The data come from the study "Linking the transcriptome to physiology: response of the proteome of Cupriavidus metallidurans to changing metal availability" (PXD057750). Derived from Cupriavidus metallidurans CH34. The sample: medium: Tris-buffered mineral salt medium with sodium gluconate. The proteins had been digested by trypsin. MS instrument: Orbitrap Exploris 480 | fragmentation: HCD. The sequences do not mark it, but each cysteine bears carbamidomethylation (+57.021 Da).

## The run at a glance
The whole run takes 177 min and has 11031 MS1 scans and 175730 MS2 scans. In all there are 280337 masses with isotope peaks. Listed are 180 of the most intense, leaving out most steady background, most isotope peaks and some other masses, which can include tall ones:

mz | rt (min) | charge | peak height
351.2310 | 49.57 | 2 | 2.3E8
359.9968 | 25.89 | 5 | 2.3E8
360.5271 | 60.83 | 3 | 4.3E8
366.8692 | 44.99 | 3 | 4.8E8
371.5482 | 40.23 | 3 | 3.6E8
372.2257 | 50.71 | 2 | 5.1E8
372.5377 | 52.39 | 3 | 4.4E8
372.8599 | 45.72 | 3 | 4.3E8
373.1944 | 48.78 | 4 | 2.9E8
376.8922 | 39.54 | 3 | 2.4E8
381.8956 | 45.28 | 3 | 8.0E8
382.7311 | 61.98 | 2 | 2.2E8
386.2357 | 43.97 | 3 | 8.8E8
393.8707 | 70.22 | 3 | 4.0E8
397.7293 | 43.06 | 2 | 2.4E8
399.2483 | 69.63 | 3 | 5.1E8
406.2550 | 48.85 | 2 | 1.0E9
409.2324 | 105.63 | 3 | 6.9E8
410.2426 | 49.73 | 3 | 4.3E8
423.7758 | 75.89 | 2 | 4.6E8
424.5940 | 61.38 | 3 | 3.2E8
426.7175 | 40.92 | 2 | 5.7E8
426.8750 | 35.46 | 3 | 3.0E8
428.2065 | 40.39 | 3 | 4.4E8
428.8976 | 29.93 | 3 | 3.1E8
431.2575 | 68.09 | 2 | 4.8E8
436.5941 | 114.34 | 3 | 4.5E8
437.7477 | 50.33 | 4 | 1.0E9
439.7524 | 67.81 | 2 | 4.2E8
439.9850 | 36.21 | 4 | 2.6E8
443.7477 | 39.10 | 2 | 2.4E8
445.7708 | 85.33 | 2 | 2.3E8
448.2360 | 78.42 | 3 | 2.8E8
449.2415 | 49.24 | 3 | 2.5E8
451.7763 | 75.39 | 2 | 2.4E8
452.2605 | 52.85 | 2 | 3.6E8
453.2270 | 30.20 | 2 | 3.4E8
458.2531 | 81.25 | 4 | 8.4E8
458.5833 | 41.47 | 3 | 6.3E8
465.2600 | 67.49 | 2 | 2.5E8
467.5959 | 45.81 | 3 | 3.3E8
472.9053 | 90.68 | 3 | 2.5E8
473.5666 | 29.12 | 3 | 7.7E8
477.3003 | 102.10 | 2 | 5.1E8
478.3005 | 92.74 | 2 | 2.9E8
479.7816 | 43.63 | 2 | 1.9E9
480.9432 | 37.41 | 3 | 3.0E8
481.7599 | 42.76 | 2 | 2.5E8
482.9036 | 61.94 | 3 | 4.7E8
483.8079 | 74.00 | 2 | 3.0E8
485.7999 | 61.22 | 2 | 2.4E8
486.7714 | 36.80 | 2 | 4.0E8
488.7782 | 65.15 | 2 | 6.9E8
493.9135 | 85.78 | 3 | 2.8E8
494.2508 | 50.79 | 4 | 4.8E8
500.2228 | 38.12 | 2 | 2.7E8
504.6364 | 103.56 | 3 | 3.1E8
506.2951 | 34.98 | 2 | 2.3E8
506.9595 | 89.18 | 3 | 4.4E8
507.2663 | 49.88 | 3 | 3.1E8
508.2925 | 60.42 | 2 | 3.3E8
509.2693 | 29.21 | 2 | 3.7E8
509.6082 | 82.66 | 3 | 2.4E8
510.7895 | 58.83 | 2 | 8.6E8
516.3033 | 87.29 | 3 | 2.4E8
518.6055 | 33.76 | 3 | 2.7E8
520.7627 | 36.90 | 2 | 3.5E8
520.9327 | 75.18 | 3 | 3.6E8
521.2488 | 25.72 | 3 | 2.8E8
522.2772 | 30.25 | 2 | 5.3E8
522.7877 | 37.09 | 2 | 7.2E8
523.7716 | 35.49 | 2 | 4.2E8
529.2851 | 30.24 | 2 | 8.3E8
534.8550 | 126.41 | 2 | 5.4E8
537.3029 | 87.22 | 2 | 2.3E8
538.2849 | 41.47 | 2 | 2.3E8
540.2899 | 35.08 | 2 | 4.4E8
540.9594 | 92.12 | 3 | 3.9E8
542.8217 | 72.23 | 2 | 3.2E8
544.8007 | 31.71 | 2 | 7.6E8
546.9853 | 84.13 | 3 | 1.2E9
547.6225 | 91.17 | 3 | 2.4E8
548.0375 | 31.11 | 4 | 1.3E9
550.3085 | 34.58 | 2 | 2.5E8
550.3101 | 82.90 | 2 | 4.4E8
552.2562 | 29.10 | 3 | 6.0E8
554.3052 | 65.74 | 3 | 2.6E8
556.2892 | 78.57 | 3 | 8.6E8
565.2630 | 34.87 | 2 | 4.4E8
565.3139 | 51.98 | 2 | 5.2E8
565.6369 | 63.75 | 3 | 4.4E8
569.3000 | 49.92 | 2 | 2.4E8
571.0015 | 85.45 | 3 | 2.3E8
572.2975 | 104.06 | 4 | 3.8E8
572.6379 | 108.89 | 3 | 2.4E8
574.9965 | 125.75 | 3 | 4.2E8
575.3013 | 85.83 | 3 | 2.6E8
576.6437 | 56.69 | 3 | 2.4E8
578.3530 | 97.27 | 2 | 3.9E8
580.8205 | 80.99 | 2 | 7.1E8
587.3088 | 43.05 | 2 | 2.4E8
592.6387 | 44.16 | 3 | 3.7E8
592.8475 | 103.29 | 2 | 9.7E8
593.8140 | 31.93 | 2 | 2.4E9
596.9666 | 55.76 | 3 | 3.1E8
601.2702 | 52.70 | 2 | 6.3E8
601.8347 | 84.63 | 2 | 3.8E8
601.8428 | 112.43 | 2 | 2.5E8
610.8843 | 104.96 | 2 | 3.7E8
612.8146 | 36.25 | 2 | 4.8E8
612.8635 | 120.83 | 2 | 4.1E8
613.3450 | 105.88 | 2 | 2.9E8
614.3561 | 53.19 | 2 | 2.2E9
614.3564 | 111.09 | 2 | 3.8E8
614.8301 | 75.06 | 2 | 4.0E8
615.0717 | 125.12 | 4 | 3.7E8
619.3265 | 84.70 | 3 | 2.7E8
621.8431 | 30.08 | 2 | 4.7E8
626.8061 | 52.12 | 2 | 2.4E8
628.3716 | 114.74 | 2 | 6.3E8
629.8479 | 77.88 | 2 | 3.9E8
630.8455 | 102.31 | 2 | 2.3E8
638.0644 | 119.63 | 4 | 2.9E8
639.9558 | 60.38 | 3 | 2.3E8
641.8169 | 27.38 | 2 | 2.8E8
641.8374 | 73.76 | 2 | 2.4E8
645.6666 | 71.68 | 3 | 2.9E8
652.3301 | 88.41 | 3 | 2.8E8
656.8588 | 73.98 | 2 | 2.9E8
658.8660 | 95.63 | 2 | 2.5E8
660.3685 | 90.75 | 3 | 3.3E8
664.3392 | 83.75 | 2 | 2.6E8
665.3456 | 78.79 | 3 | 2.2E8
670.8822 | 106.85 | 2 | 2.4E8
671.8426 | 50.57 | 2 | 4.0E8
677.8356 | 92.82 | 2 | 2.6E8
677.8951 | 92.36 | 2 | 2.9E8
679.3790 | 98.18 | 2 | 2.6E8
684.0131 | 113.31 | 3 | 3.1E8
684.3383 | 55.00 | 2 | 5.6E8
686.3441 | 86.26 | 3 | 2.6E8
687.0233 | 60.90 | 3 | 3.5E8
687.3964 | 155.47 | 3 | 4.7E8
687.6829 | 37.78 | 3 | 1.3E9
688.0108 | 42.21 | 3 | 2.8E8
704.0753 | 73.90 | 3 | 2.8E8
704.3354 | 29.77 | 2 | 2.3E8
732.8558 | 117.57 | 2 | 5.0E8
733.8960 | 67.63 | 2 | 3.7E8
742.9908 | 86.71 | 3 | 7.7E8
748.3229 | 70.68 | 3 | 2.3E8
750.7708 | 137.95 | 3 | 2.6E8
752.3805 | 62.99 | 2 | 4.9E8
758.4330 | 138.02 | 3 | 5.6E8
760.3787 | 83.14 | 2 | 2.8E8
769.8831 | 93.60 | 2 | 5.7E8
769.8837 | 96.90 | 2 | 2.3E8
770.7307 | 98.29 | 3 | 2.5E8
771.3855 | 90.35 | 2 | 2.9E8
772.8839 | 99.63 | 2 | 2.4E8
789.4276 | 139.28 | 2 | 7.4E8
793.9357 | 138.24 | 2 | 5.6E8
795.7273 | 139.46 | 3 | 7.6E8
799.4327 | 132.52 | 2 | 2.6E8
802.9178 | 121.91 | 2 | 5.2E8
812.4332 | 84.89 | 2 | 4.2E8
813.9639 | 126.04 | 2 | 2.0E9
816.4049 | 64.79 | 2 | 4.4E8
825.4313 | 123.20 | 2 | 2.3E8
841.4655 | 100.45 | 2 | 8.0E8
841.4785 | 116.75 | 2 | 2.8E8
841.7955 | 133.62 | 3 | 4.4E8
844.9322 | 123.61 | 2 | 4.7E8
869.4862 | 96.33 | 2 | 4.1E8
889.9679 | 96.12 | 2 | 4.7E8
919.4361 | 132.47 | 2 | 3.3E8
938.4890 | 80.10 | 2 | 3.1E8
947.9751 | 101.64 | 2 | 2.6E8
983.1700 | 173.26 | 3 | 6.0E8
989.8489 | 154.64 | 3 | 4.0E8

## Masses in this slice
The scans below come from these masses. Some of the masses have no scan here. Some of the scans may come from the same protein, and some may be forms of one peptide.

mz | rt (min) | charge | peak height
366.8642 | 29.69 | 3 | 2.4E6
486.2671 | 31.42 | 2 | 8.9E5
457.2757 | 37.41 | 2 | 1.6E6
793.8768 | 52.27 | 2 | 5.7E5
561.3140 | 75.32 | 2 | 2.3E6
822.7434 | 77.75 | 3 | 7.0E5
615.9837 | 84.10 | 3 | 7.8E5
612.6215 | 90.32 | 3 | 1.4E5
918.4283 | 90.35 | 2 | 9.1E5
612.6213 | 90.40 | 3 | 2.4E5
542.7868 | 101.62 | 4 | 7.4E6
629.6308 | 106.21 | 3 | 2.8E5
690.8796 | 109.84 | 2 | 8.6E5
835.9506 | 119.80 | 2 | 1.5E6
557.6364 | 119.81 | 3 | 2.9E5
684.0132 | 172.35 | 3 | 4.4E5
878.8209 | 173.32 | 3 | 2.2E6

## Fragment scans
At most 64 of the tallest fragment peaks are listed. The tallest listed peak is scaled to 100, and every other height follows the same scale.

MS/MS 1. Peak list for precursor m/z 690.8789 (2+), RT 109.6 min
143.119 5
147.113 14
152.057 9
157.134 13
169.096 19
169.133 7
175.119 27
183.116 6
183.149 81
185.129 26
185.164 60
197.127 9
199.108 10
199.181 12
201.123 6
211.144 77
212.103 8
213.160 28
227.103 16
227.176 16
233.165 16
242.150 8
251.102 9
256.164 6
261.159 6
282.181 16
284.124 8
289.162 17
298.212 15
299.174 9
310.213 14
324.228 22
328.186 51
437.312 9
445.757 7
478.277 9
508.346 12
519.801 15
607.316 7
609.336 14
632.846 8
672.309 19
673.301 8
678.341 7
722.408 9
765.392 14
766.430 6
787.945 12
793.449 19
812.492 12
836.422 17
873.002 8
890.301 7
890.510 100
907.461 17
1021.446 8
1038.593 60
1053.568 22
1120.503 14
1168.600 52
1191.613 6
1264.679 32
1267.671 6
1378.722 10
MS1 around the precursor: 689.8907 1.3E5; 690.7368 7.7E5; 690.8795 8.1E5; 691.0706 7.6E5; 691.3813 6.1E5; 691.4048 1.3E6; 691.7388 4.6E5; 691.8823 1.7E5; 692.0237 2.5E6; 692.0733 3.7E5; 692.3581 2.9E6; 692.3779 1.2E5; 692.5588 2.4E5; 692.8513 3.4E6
Match: IVDYPALSAYLR 99%
Peaks accounted for: 890.510 is y8; 185.164 is a2; 1168.600 is y10; 328.186 is b3; 213.160 is b2; 175.119 is y1; 1053.568 is y9; 793.449 is y7; 282.181 is internal PAL; 609.336 is y5; 722.408 is y6; 445.757 is y8 2+; 1267.671 is y11

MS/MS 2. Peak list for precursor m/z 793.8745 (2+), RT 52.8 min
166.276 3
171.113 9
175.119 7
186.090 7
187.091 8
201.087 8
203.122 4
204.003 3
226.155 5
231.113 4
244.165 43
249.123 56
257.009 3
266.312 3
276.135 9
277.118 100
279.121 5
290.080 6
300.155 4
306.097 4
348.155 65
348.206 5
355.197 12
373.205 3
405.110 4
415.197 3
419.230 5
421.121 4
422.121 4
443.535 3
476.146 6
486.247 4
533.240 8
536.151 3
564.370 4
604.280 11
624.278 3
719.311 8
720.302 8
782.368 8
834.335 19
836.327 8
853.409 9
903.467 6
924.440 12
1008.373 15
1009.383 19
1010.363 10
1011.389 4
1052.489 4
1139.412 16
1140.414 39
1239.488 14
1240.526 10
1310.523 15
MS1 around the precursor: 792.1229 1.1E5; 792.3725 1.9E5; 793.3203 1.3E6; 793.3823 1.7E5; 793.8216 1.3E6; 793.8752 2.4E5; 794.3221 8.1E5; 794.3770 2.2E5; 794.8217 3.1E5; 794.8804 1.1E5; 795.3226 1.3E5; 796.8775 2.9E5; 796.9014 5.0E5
Match: AGFATSQAAYEESVR 90%
Peaks accounted for: 924.440 is y8; 853.409 is y7; 276.135 is b3; 782.368 is y6; 175.119 is y1; 1052.489 is y9

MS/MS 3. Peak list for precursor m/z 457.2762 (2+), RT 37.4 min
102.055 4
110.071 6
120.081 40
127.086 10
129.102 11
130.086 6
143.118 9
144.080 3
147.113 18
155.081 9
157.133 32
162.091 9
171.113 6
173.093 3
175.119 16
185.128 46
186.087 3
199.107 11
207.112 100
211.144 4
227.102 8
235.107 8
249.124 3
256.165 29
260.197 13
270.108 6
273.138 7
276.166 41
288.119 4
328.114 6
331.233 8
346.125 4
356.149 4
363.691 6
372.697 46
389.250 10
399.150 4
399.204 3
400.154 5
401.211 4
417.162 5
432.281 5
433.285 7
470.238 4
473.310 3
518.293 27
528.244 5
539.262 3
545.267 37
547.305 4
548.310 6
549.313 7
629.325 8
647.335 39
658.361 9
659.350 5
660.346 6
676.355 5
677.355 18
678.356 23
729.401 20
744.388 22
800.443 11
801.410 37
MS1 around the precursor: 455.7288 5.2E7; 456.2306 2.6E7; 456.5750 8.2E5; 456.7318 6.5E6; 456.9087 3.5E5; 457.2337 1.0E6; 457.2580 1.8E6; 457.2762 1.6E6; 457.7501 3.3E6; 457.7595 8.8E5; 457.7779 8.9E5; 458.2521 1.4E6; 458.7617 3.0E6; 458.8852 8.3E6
Match: LAANAAAALK 75%; something else 25%
Peaks accounted for: 185.128 is b2; 157.133 is a2; 256.165 is b3; 147.113 is y1; 260.197 is y2; 129.102 is y1-H2O; 331.233 is y3; 130.086 is y1-NH3; 473.310 is y5
Further peaks fit a co-eluting peptide: LGPEEITR (2+, m/z 457.75): 171.113 is b2; 175.119 is y1; 276.166 is y2; 389.250 is y3; 518.293 is y4; 647.335 is y5; 744.388 is y6; 801.410 is y7

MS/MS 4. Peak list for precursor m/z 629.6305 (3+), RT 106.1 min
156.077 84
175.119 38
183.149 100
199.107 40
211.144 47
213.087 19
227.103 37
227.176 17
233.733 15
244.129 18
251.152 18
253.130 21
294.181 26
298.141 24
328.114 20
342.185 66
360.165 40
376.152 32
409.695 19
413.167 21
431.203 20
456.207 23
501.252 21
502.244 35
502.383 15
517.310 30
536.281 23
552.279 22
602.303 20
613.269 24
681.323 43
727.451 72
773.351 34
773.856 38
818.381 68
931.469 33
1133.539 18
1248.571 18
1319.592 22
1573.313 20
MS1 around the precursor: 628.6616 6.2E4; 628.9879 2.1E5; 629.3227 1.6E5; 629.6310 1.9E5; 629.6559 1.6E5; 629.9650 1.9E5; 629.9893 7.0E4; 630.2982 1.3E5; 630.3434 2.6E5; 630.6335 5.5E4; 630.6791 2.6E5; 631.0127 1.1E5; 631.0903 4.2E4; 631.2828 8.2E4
Match: MPLPEADAMLHETFER 99%
Peaks accounted for: 818.381 is y6; 342.185 is b3; 681.323 is y5; 175.119 is y1; 773.856 is y13 2+ 13C; 773.351 is y13 2+; 931.469 is y7; 298.141 is internal PEA; 1319.592 is y11; 552.279 is y4; 413.167 is internal PEAD; 409.695 is y6 2+; 1133.539 is y9; 1248.571 is y10

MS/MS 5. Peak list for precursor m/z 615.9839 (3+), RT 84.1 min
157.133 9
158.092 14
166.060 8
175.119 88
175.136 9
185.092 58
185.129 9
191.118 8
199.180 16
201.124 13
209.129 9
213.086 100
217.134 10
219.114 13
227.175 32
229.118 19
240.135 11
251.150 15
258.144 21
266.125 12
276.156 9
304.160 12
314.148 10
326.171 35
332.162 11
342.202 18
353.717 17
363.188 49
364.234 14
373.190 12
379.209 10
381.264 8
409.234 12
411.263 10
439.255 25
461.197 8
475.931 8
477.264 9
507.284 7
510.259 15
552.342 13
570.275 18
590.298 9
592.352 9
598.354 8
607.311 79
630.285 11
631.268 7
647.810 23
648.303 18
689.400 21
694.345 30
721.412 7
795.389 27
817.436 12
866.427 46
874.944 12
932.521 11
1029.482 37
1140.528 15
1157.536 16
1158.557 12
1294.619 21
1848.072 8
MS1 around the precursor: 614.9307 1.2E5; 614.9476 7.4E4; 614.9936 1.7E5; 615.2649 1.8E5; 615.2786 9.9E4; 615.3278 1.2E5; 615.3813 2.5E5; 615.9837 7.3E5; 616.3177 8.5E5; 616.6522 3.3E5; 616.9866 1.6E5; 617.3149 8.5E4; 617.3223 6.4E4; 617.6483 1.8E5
Match: PDIILHQYATSPFSEK 99%
Peaks accounted for: 213.086 is b2; 607.311 is y5; 185.092 is a2; 363.188 is y3; 866.427 is y8; 1029.482 is y9; 326.171 is b3; 227.175 is internal II; 694.345 is y6; 795.389 is y7; 439.255 is b4; 647.810 is y11 2+; 689.400 is b6; 1294.619 is y11; 258.144 is y2-H2O; 229.118 is internal DI; 570.275 is y10-H2O 2+; 342.202 is internal DII; 1157.536 is y10; 199.180 is internal II-CO; 251.150 is internal LH; 1140.528 is y10-NH3; 510.259 is y4; 364.234 is internal ILH; 552.342 is b5; 201.124 is internal DI-CO; 304.160 is y5 2+; 817.436 is y14 2+; 874.944 is y15 2+; 266.125 is internal HQ; 409.234 is b7 2+; 332.162 is internal SPF; 411.263 is a4; 379.209 is internal LHQ; 276.156 is y2

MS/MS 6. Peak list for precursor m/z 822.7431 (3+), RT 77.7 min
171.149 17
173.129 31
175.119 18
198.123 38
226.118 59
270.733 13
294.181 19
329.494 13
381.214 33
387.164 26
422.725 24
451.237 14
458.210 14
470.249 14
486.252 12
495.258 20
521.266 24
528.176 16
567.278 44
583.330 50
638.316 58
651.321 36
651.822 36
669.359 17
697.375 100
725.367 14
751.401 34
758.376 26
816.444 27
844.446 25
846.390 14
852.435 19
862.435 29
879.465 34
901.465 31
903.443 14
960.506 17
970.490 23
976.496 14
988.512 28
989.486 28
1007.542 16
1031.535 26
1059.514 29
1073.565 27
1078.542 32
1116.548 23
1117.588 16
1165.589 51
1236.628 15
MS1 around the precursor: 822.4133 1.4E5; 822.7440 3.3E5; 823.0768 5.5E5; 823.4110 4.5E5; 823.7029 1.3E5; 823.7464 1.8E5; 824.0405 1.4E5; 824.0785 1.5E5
Match: RQGGALNFGSAGNASAQQLAGESFK 99%
Peaks accounted for: 697.375 is b7; 638.316 is y6; 1165.589 is y11; 583.330 is b6; 567.278 is y5; 651.822 is b14 2+ 13C; 651.321 is b14 2+; 879.465 is y8; 751.401 is y7; 381.214 is y3; 1078.542 is y10; 901.465 is b9; 862.435 is y8-NH3; 816.444 is a8; 844.446 is b8; 422.725 is b8 2+; 521.266 is b11-H2O 2+; 970.490 is b10-H2O; 1116.548 is b12; 495.258 is y9-H2O 2+; 294.181 is y2; 1236.628 is y12; 451.237 is b9 2+; 470.249 is b5

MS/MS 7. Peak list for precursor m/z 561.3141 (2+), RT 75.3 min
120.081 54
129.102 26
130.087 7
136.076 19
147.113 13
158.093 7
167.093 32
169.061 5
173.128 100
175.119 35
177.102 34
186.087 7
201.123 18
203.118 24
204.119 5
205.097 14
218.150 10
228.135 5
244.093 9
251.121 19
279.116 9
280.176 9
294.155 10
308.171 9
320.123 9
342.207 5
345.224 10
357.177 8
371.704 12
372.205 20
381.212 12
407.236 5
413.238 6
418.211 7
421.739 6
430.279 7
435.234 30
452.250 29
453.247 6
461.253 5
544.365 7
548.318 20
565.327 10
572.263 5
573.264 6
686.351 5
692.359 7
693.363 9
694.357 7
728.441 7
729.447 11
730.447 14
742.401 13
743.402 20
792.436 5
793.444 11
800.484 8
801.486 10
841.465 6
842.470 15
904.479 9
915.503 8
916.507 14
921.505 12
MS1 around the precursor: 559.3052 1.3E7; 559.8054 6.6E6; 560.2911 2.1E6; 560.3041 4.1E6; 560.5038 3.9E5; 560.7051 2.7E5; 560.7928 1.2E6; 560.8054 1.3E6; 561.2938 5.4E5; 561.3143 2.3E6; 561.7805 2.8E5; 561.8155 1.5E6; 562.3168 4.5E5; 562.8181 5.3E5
Match: TVQDLIAYAK 99%
Peaks accounted for: 173.128 is a2; 452.250 is y4; 129.102 is y1-H2O; 136.076 is immonium Y; 201.123 is b2; 147.113 is y1; 381.212 is y3; 921.505 is y8; 793.444 is y7; 565.327 is y5; 218.150 is y2; 904.479 is b8; 357.177 is internal QDL; 130.087 is y1-NH3; 413.238 is internal DLIA; 461.253 is y8 2+

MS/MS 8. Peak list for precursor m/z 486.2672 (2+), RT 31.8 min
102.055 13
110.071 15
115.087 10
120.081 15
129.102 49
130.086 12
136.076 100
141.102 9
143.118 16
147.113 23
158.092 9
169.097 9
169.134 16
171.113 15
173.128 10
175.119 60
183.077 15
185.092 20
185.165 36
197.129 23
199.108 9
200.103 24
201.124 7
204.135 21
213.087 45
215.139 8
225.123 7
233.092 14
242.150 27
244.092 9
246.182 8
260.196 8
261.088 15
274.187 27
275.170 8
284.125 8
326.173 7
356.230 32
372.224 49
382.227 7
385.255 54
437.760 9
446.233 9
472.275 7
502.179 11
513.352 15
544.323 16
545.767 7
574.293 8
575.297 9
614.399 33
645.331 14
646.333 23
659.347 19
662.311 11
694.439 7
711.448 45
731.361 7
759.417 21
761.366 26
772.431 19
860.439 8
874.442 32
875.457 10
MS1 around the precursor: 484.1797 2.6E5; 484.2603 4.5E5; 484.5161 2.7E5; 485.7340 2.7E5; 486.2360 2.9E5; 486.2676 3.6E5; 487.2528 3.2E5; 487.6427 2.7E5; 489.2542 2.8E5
Match: AQIDAINAR 90%
Peaks accounted for: 175.119 is y1; 200.103 is b2; 772.431 is y7; 659.347 is y6; 544.323 is y5; 183.077 is b2-NH3; 158.092 is y1-NH3

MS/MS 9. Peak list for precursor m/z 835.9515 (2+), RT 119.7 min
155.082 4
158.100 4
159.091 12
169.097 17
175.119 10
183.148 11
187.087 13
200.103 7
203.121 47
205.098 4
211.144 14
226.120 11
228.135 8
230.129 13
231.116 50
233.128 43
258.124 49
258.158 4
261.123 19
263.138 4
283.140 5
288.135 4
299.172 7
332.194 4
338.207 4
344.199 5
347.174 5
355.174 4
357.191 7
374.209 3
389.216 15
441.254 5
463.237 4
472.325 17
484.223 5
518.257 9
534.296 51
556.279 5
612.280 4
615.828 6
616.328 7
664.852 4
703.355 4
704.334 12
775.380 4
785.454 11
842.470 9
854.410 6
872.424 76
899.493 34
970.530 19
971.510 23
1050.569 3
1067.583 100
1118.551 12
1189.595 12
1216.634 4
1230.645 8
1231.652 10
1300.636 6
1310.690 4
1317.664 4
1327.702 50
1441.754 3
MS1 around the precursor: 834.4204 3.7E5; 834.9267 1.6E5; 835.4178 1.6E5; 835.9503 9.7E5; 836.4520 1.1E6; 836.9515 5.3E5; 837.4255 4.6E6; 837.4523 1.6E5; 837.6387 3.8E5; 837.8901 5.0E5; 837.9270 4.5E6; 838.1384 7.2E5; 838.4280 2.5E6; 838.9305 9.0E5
Match: MVLPYPAGGPTDLLAR 99%
Peaks accounted for: 1067.583 is y11; 534.296 is y11 2+; 1327.702 is y13; 231.116 is b2; 203.121 is a2; 233.128 is internal PY-CO; 899.493 is y9; 261.123 is internal PY; 970.530 is y10; 169.097 is internal PA; 472.325 is y4; 211.144 is internal LP; 785.454 is y7; 226.120 is internal PAG; 183.148 is internal LP-CO; 175.119 is y1; 1231.652 is y12 13C; 842.470 is y8; 1230.645 is y12; 616.328 is y12 2+ 13C; 615.828 is y12 2+; 441.254 is b4; 344.199 is b3; 283.140 is internal PAGG; 155.082 is internal GP; 374.209 is internal LPY

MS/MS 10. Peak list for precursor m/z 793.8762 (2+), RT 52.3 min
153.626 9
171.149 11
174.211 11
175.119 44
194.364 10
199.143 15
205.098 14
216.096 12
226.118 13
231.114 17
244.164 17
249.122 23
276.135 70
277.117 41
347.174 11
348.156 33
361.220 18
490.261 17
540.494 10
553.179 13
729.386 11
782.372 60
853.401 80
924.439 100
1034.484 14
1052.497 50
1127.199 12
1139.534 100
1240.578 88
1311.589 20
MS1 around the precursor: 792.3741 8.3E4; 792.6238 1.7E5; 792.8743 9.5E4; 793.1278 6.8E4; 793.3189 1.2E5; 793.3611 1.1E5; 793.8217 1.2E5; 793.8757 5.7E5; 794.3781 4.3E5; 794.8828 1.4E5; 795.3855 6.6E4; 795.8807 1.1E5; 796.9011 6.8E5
Same precursor as scan 2. Shared peaks include scan 2's b3, y1, y6, y7, y8 and y9.
Match: AGFATSQAAYEESVR 99%
Peaks accounted for: 1139.534 is y10; 924.439 is y8; 1240.578 is y11; 853.401 is y7; 276.135 is b3; 782.372 is y6; 1052.497 is y9; 175.119 is y1; 361.220 is y3; 490.261 is y4; 1034.484 is y9-H2O; 205.098 is internal GF; 216.096 is internal SQ; 347.174 is b4

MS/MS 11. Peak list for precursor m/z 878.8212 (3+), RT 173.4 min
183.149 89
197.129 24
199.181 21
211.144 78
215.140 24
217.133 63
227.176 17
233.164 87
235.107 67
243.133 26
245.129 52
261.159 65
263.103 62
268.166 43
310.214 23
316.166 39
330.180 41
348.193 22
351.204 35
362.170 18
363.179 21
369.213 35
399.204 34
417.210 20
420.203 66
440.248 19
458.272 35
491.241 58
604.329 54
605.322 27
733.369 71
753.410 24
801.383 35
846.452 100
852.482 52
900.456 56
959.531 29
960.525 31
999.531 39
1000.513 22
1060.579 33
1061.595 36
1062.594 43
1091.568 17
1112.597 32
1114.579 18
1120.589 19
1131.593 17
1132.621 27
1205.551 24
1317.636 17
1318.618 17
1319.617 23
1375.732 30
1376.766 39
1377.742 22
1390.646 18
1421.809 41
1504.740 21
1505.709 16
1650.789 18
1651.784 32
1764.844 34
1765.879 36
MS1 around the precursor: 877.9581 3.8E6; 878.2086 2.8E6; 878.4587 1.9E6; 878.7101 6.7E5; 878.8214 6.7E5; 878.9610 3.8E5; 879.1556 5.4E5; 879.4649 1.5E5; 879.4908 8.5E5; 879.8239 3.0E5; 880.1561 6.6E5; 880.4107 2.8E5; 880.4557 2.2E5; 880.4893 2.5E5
Match: DFVPITQLAEVPLVLVVNNDSPVR 90%
Peaks accounted for: 235.107 is a2; 263.103 is b2; 900.456 is y8; 1421.809 is y13; 999.531 is y9; 801.383 is y7; 458.272 is y4; 1112.597 is y10; 362.170 is b3; 1114.579 is b10
Further peaks fit a co-eluting peptide: IFSVSGDVERPGNYEIPLGTPFATLLELAGGMR (4+, m/z 877.46): 261.159 is b2; 348.193 is b3; 363.179 is y3; 420.203 is y4; 491.241 is y5; 733.369 is y7; 846.452 is y8; 959.531 is y9; 1060.579 is y10; 1375.732 is y13

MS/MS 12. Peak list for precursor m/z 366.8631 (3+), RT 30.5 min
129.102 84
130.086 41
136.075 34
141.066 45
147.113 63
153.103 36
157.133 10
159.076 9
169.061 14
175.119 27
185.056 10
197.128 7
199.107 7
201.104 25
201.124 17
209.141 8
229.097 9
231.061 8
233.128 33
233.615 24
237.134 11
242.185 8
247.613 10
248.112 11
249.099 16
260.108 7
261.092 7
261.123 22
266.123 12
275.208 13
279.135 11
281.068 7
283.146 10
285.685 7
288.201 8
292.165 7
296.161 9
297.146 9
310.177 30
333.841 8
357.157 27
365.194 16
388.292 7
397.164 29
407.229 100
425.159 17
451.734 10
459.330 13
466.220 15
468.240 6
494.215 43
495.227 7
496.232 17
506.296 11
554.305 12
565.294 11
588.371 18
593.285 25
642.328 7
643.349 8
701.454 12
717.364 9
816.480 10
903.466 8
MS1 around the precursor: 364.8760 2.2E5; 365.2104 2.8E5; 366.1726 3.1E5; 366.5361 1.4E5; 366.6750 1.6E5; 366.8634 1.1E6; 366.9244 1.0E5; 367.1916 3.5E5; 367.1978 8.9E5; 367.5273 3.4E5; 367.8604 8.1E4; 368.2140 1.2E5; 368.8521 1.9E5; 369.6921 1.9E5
Match: VPMQHVPYK 99%
Peaks accounted for: 407.229 is y3; 129.102 is y1-H2O; 147.113 is y1; 494.215 is internal PMQH; 130.086 is y1-NH3; 136.075 is immonium Y; 310.177 is y2; 397.164 is internal MQH; 357.157 is internal PMQ; 593.285 is b5; 496.232 is internal MQHV; 365.194 is internal QHV; 506.296 is y4; 565.294 is a5; 451.734 is y7 2+; 297.146 is b5 2+; 333.841 is y8 3+; 643.349 is y5; 292.165 is y2-H2O; 197.128 is b2

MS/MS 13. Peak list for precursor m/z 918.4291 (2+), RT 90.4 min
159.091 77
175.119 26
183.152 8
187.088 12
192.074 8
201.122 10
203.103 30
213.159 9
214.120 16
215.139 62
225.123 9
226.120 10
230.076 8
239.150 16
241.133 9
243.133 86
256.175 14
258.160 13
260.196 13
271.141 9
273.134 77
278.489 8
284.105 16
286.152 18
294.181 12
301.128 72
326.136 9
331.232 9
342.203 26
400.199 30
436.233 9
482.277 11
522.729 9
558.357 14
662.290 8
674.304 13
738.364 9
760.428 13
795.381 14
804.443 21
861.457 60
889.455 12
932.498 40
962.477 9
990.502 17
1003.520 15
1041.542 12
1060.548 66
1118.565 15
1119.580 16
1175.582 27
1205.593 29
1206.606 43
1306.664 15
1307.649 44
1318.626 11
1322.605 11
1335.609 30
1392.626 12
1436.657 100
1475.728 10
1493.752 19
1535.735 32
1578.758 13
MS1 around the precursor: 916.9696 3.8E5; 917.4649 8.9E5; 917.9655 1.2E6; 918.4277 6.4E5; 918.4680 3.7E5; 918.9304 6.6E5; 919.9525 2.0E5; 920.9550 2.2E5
Match: NWVTCDGAAGPTGIGGFR 99%
Peaks accounted for: 1436.657 is y15; 159.091 is immonium W; 273.134 is a2; 301.128 is b2; 1060.548 is y12; 861.457 is y9; 932.498 is y10; 1535.735 is y16; 400.199 is b3; 1335.609 is y14; 1175.582 is y13; 175.119 is y1; 804.443 is y8; 284.105 is b2-NH3; 1003.520 is y11; 201.122 is internal VT; 226.120 is internal AGP; 436.233 is y4
Further peaks fit a co-eluting peptide: EIVWTSGATESDNLAIK (2+, m/z 917.47): 243.133 is b2; 260.196 is y2; 331.232 is y3; 342.203 is b3; 558.357 is y5; 1118.565 is y11

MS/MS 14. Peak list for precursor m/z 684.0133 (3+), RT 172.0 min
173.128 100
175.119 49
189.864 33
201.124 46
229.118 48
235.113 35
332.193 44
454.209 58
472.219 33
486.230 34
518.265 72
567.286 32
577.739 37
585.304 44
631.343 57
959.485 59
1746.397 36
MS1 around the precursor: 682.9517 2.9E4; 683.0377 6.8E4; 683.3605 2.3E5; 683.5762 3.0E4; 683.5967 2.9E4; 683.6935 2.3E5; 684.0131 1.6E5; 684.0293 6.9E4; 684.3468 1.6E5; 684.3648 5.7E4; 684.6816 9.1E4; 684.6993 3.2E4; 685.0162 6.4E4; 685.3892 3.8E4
Match: SLFDTLDWLEAQLSQQR 90%
Peaks accounted for: 173.128 is a2; 518.265 is y4; 959.485 is y8; 631.343 is y5; 175.119 is y1; 229.118 is internal LD; 201.124 is b2

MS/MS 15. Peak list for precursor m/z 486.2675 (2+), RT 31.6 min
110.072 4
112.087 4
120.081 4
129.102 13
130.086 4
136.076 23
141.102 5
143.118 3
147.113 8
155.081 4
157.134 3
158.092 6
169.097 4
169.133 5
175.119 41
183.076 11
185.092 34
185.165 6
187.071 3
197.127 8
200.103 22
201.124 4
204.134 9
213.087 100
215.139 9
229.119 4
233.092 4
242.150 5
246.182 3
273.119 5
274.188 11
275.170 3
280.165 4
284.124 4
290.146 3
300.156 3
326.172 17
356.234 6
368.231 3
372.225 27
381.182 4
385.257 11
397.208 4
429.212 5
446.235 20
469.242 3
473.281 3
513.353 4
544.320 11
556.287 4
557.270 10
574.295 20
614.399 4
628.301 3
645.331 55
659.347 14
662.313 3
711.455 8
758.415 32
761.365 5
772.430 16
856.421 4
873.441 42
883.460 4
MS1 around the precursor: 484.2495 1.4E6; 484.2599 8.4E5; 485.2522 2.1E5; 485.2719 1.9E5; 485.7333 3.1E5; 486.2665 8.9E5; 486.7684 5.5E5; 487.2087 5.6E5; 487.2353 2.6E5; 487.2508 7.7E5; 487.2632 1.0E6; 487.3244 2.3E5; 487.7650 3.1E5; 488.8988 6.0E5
The same precursor as scan 8 and at about the same time. Recurring here: scan 8's b2, y1, y5, y6 and y7.
Match: AQIDAINAR 99%
Peaks accounted for: 175.119 is y1; 200.103 is b2; 772.430 is y7; 659.347 is y6; 544.320 is y5; 183.076 is b2-NH3; 158.092 is y1-NH3; 112.087 is immonium R-NH3; 883.460 is y8-NH3; 473.281 is y4

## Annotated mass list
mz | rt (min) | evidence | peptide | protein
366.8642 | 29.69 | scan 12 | VPMQHVPYK | bugT
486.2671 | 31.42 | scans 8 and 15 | AQIDAINAR | yqjG
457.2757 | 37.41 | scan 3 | LAANAAAALK (uncertain) | bugT, if the peptide is right
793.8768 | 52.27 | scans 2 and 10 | AGFATSQAAYEESVR | yqjG
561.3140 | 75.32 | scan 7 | TVQDLIAYAK | bugT
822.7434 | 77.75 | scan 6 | RQGGALNFGSAGNASAQQLAGESFK | bugT
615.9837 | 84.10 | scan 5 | PDIILHQYATSPFSEK | Glutathione S-transferase (Q1LMA0)
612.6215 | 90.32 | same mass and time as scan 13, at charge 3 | NWVTCDGAAGPTGIGGFR | yqjG
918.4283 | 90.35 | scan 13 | NWVTCDGAAGPTGIGGFR | yqjG
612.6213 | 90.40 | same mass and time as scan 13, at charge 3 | NWVTCDGAAGPTGIGGFR | yqjG
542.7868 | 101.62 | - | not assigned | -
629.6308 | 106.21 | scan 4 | MPLPEADAMLHETFER | Glutathione S-transferase (Q1LMA0)
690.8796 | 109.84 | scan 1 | IVDYPALSAYLR | yqjG
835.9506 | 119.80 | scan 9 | MVLPYPAGGPTDLLAR | bugT
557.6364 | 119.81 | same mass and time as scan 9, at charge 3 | MVLPYPAGGPTDLLAR | bugT
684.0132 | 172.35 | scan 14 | SLFDTLDWLEAQLSQQR | yqjG
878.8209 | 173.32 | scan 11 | DFVPITQLAEVPLVLVVNNDSPVR | bugT

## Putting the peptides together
- Scans 1, 2, 8, 10, 13, 14 and 15: 5 peptides of S-transferase (yqjG, Q1LMT7). These scans cover residues 32-49, 176-184, 196-227 and 263-274 of its 328 residues.
- Scans 4 and 5: 2 peptides of Glutathione S-transferase (Rmet_1847, Q1LMA0). These scans cover residues 2-17 and 147-162 of its 310 residues.
- Scans 6, 7, 9, 11 and 12: 5 peptides of Extra-cytoplasmic solute receptor (bugT, Q1LDR1). These scans cover residues 24-39, 104-162 and 167-175 of its 314 residues. Scan 3 may belong here too.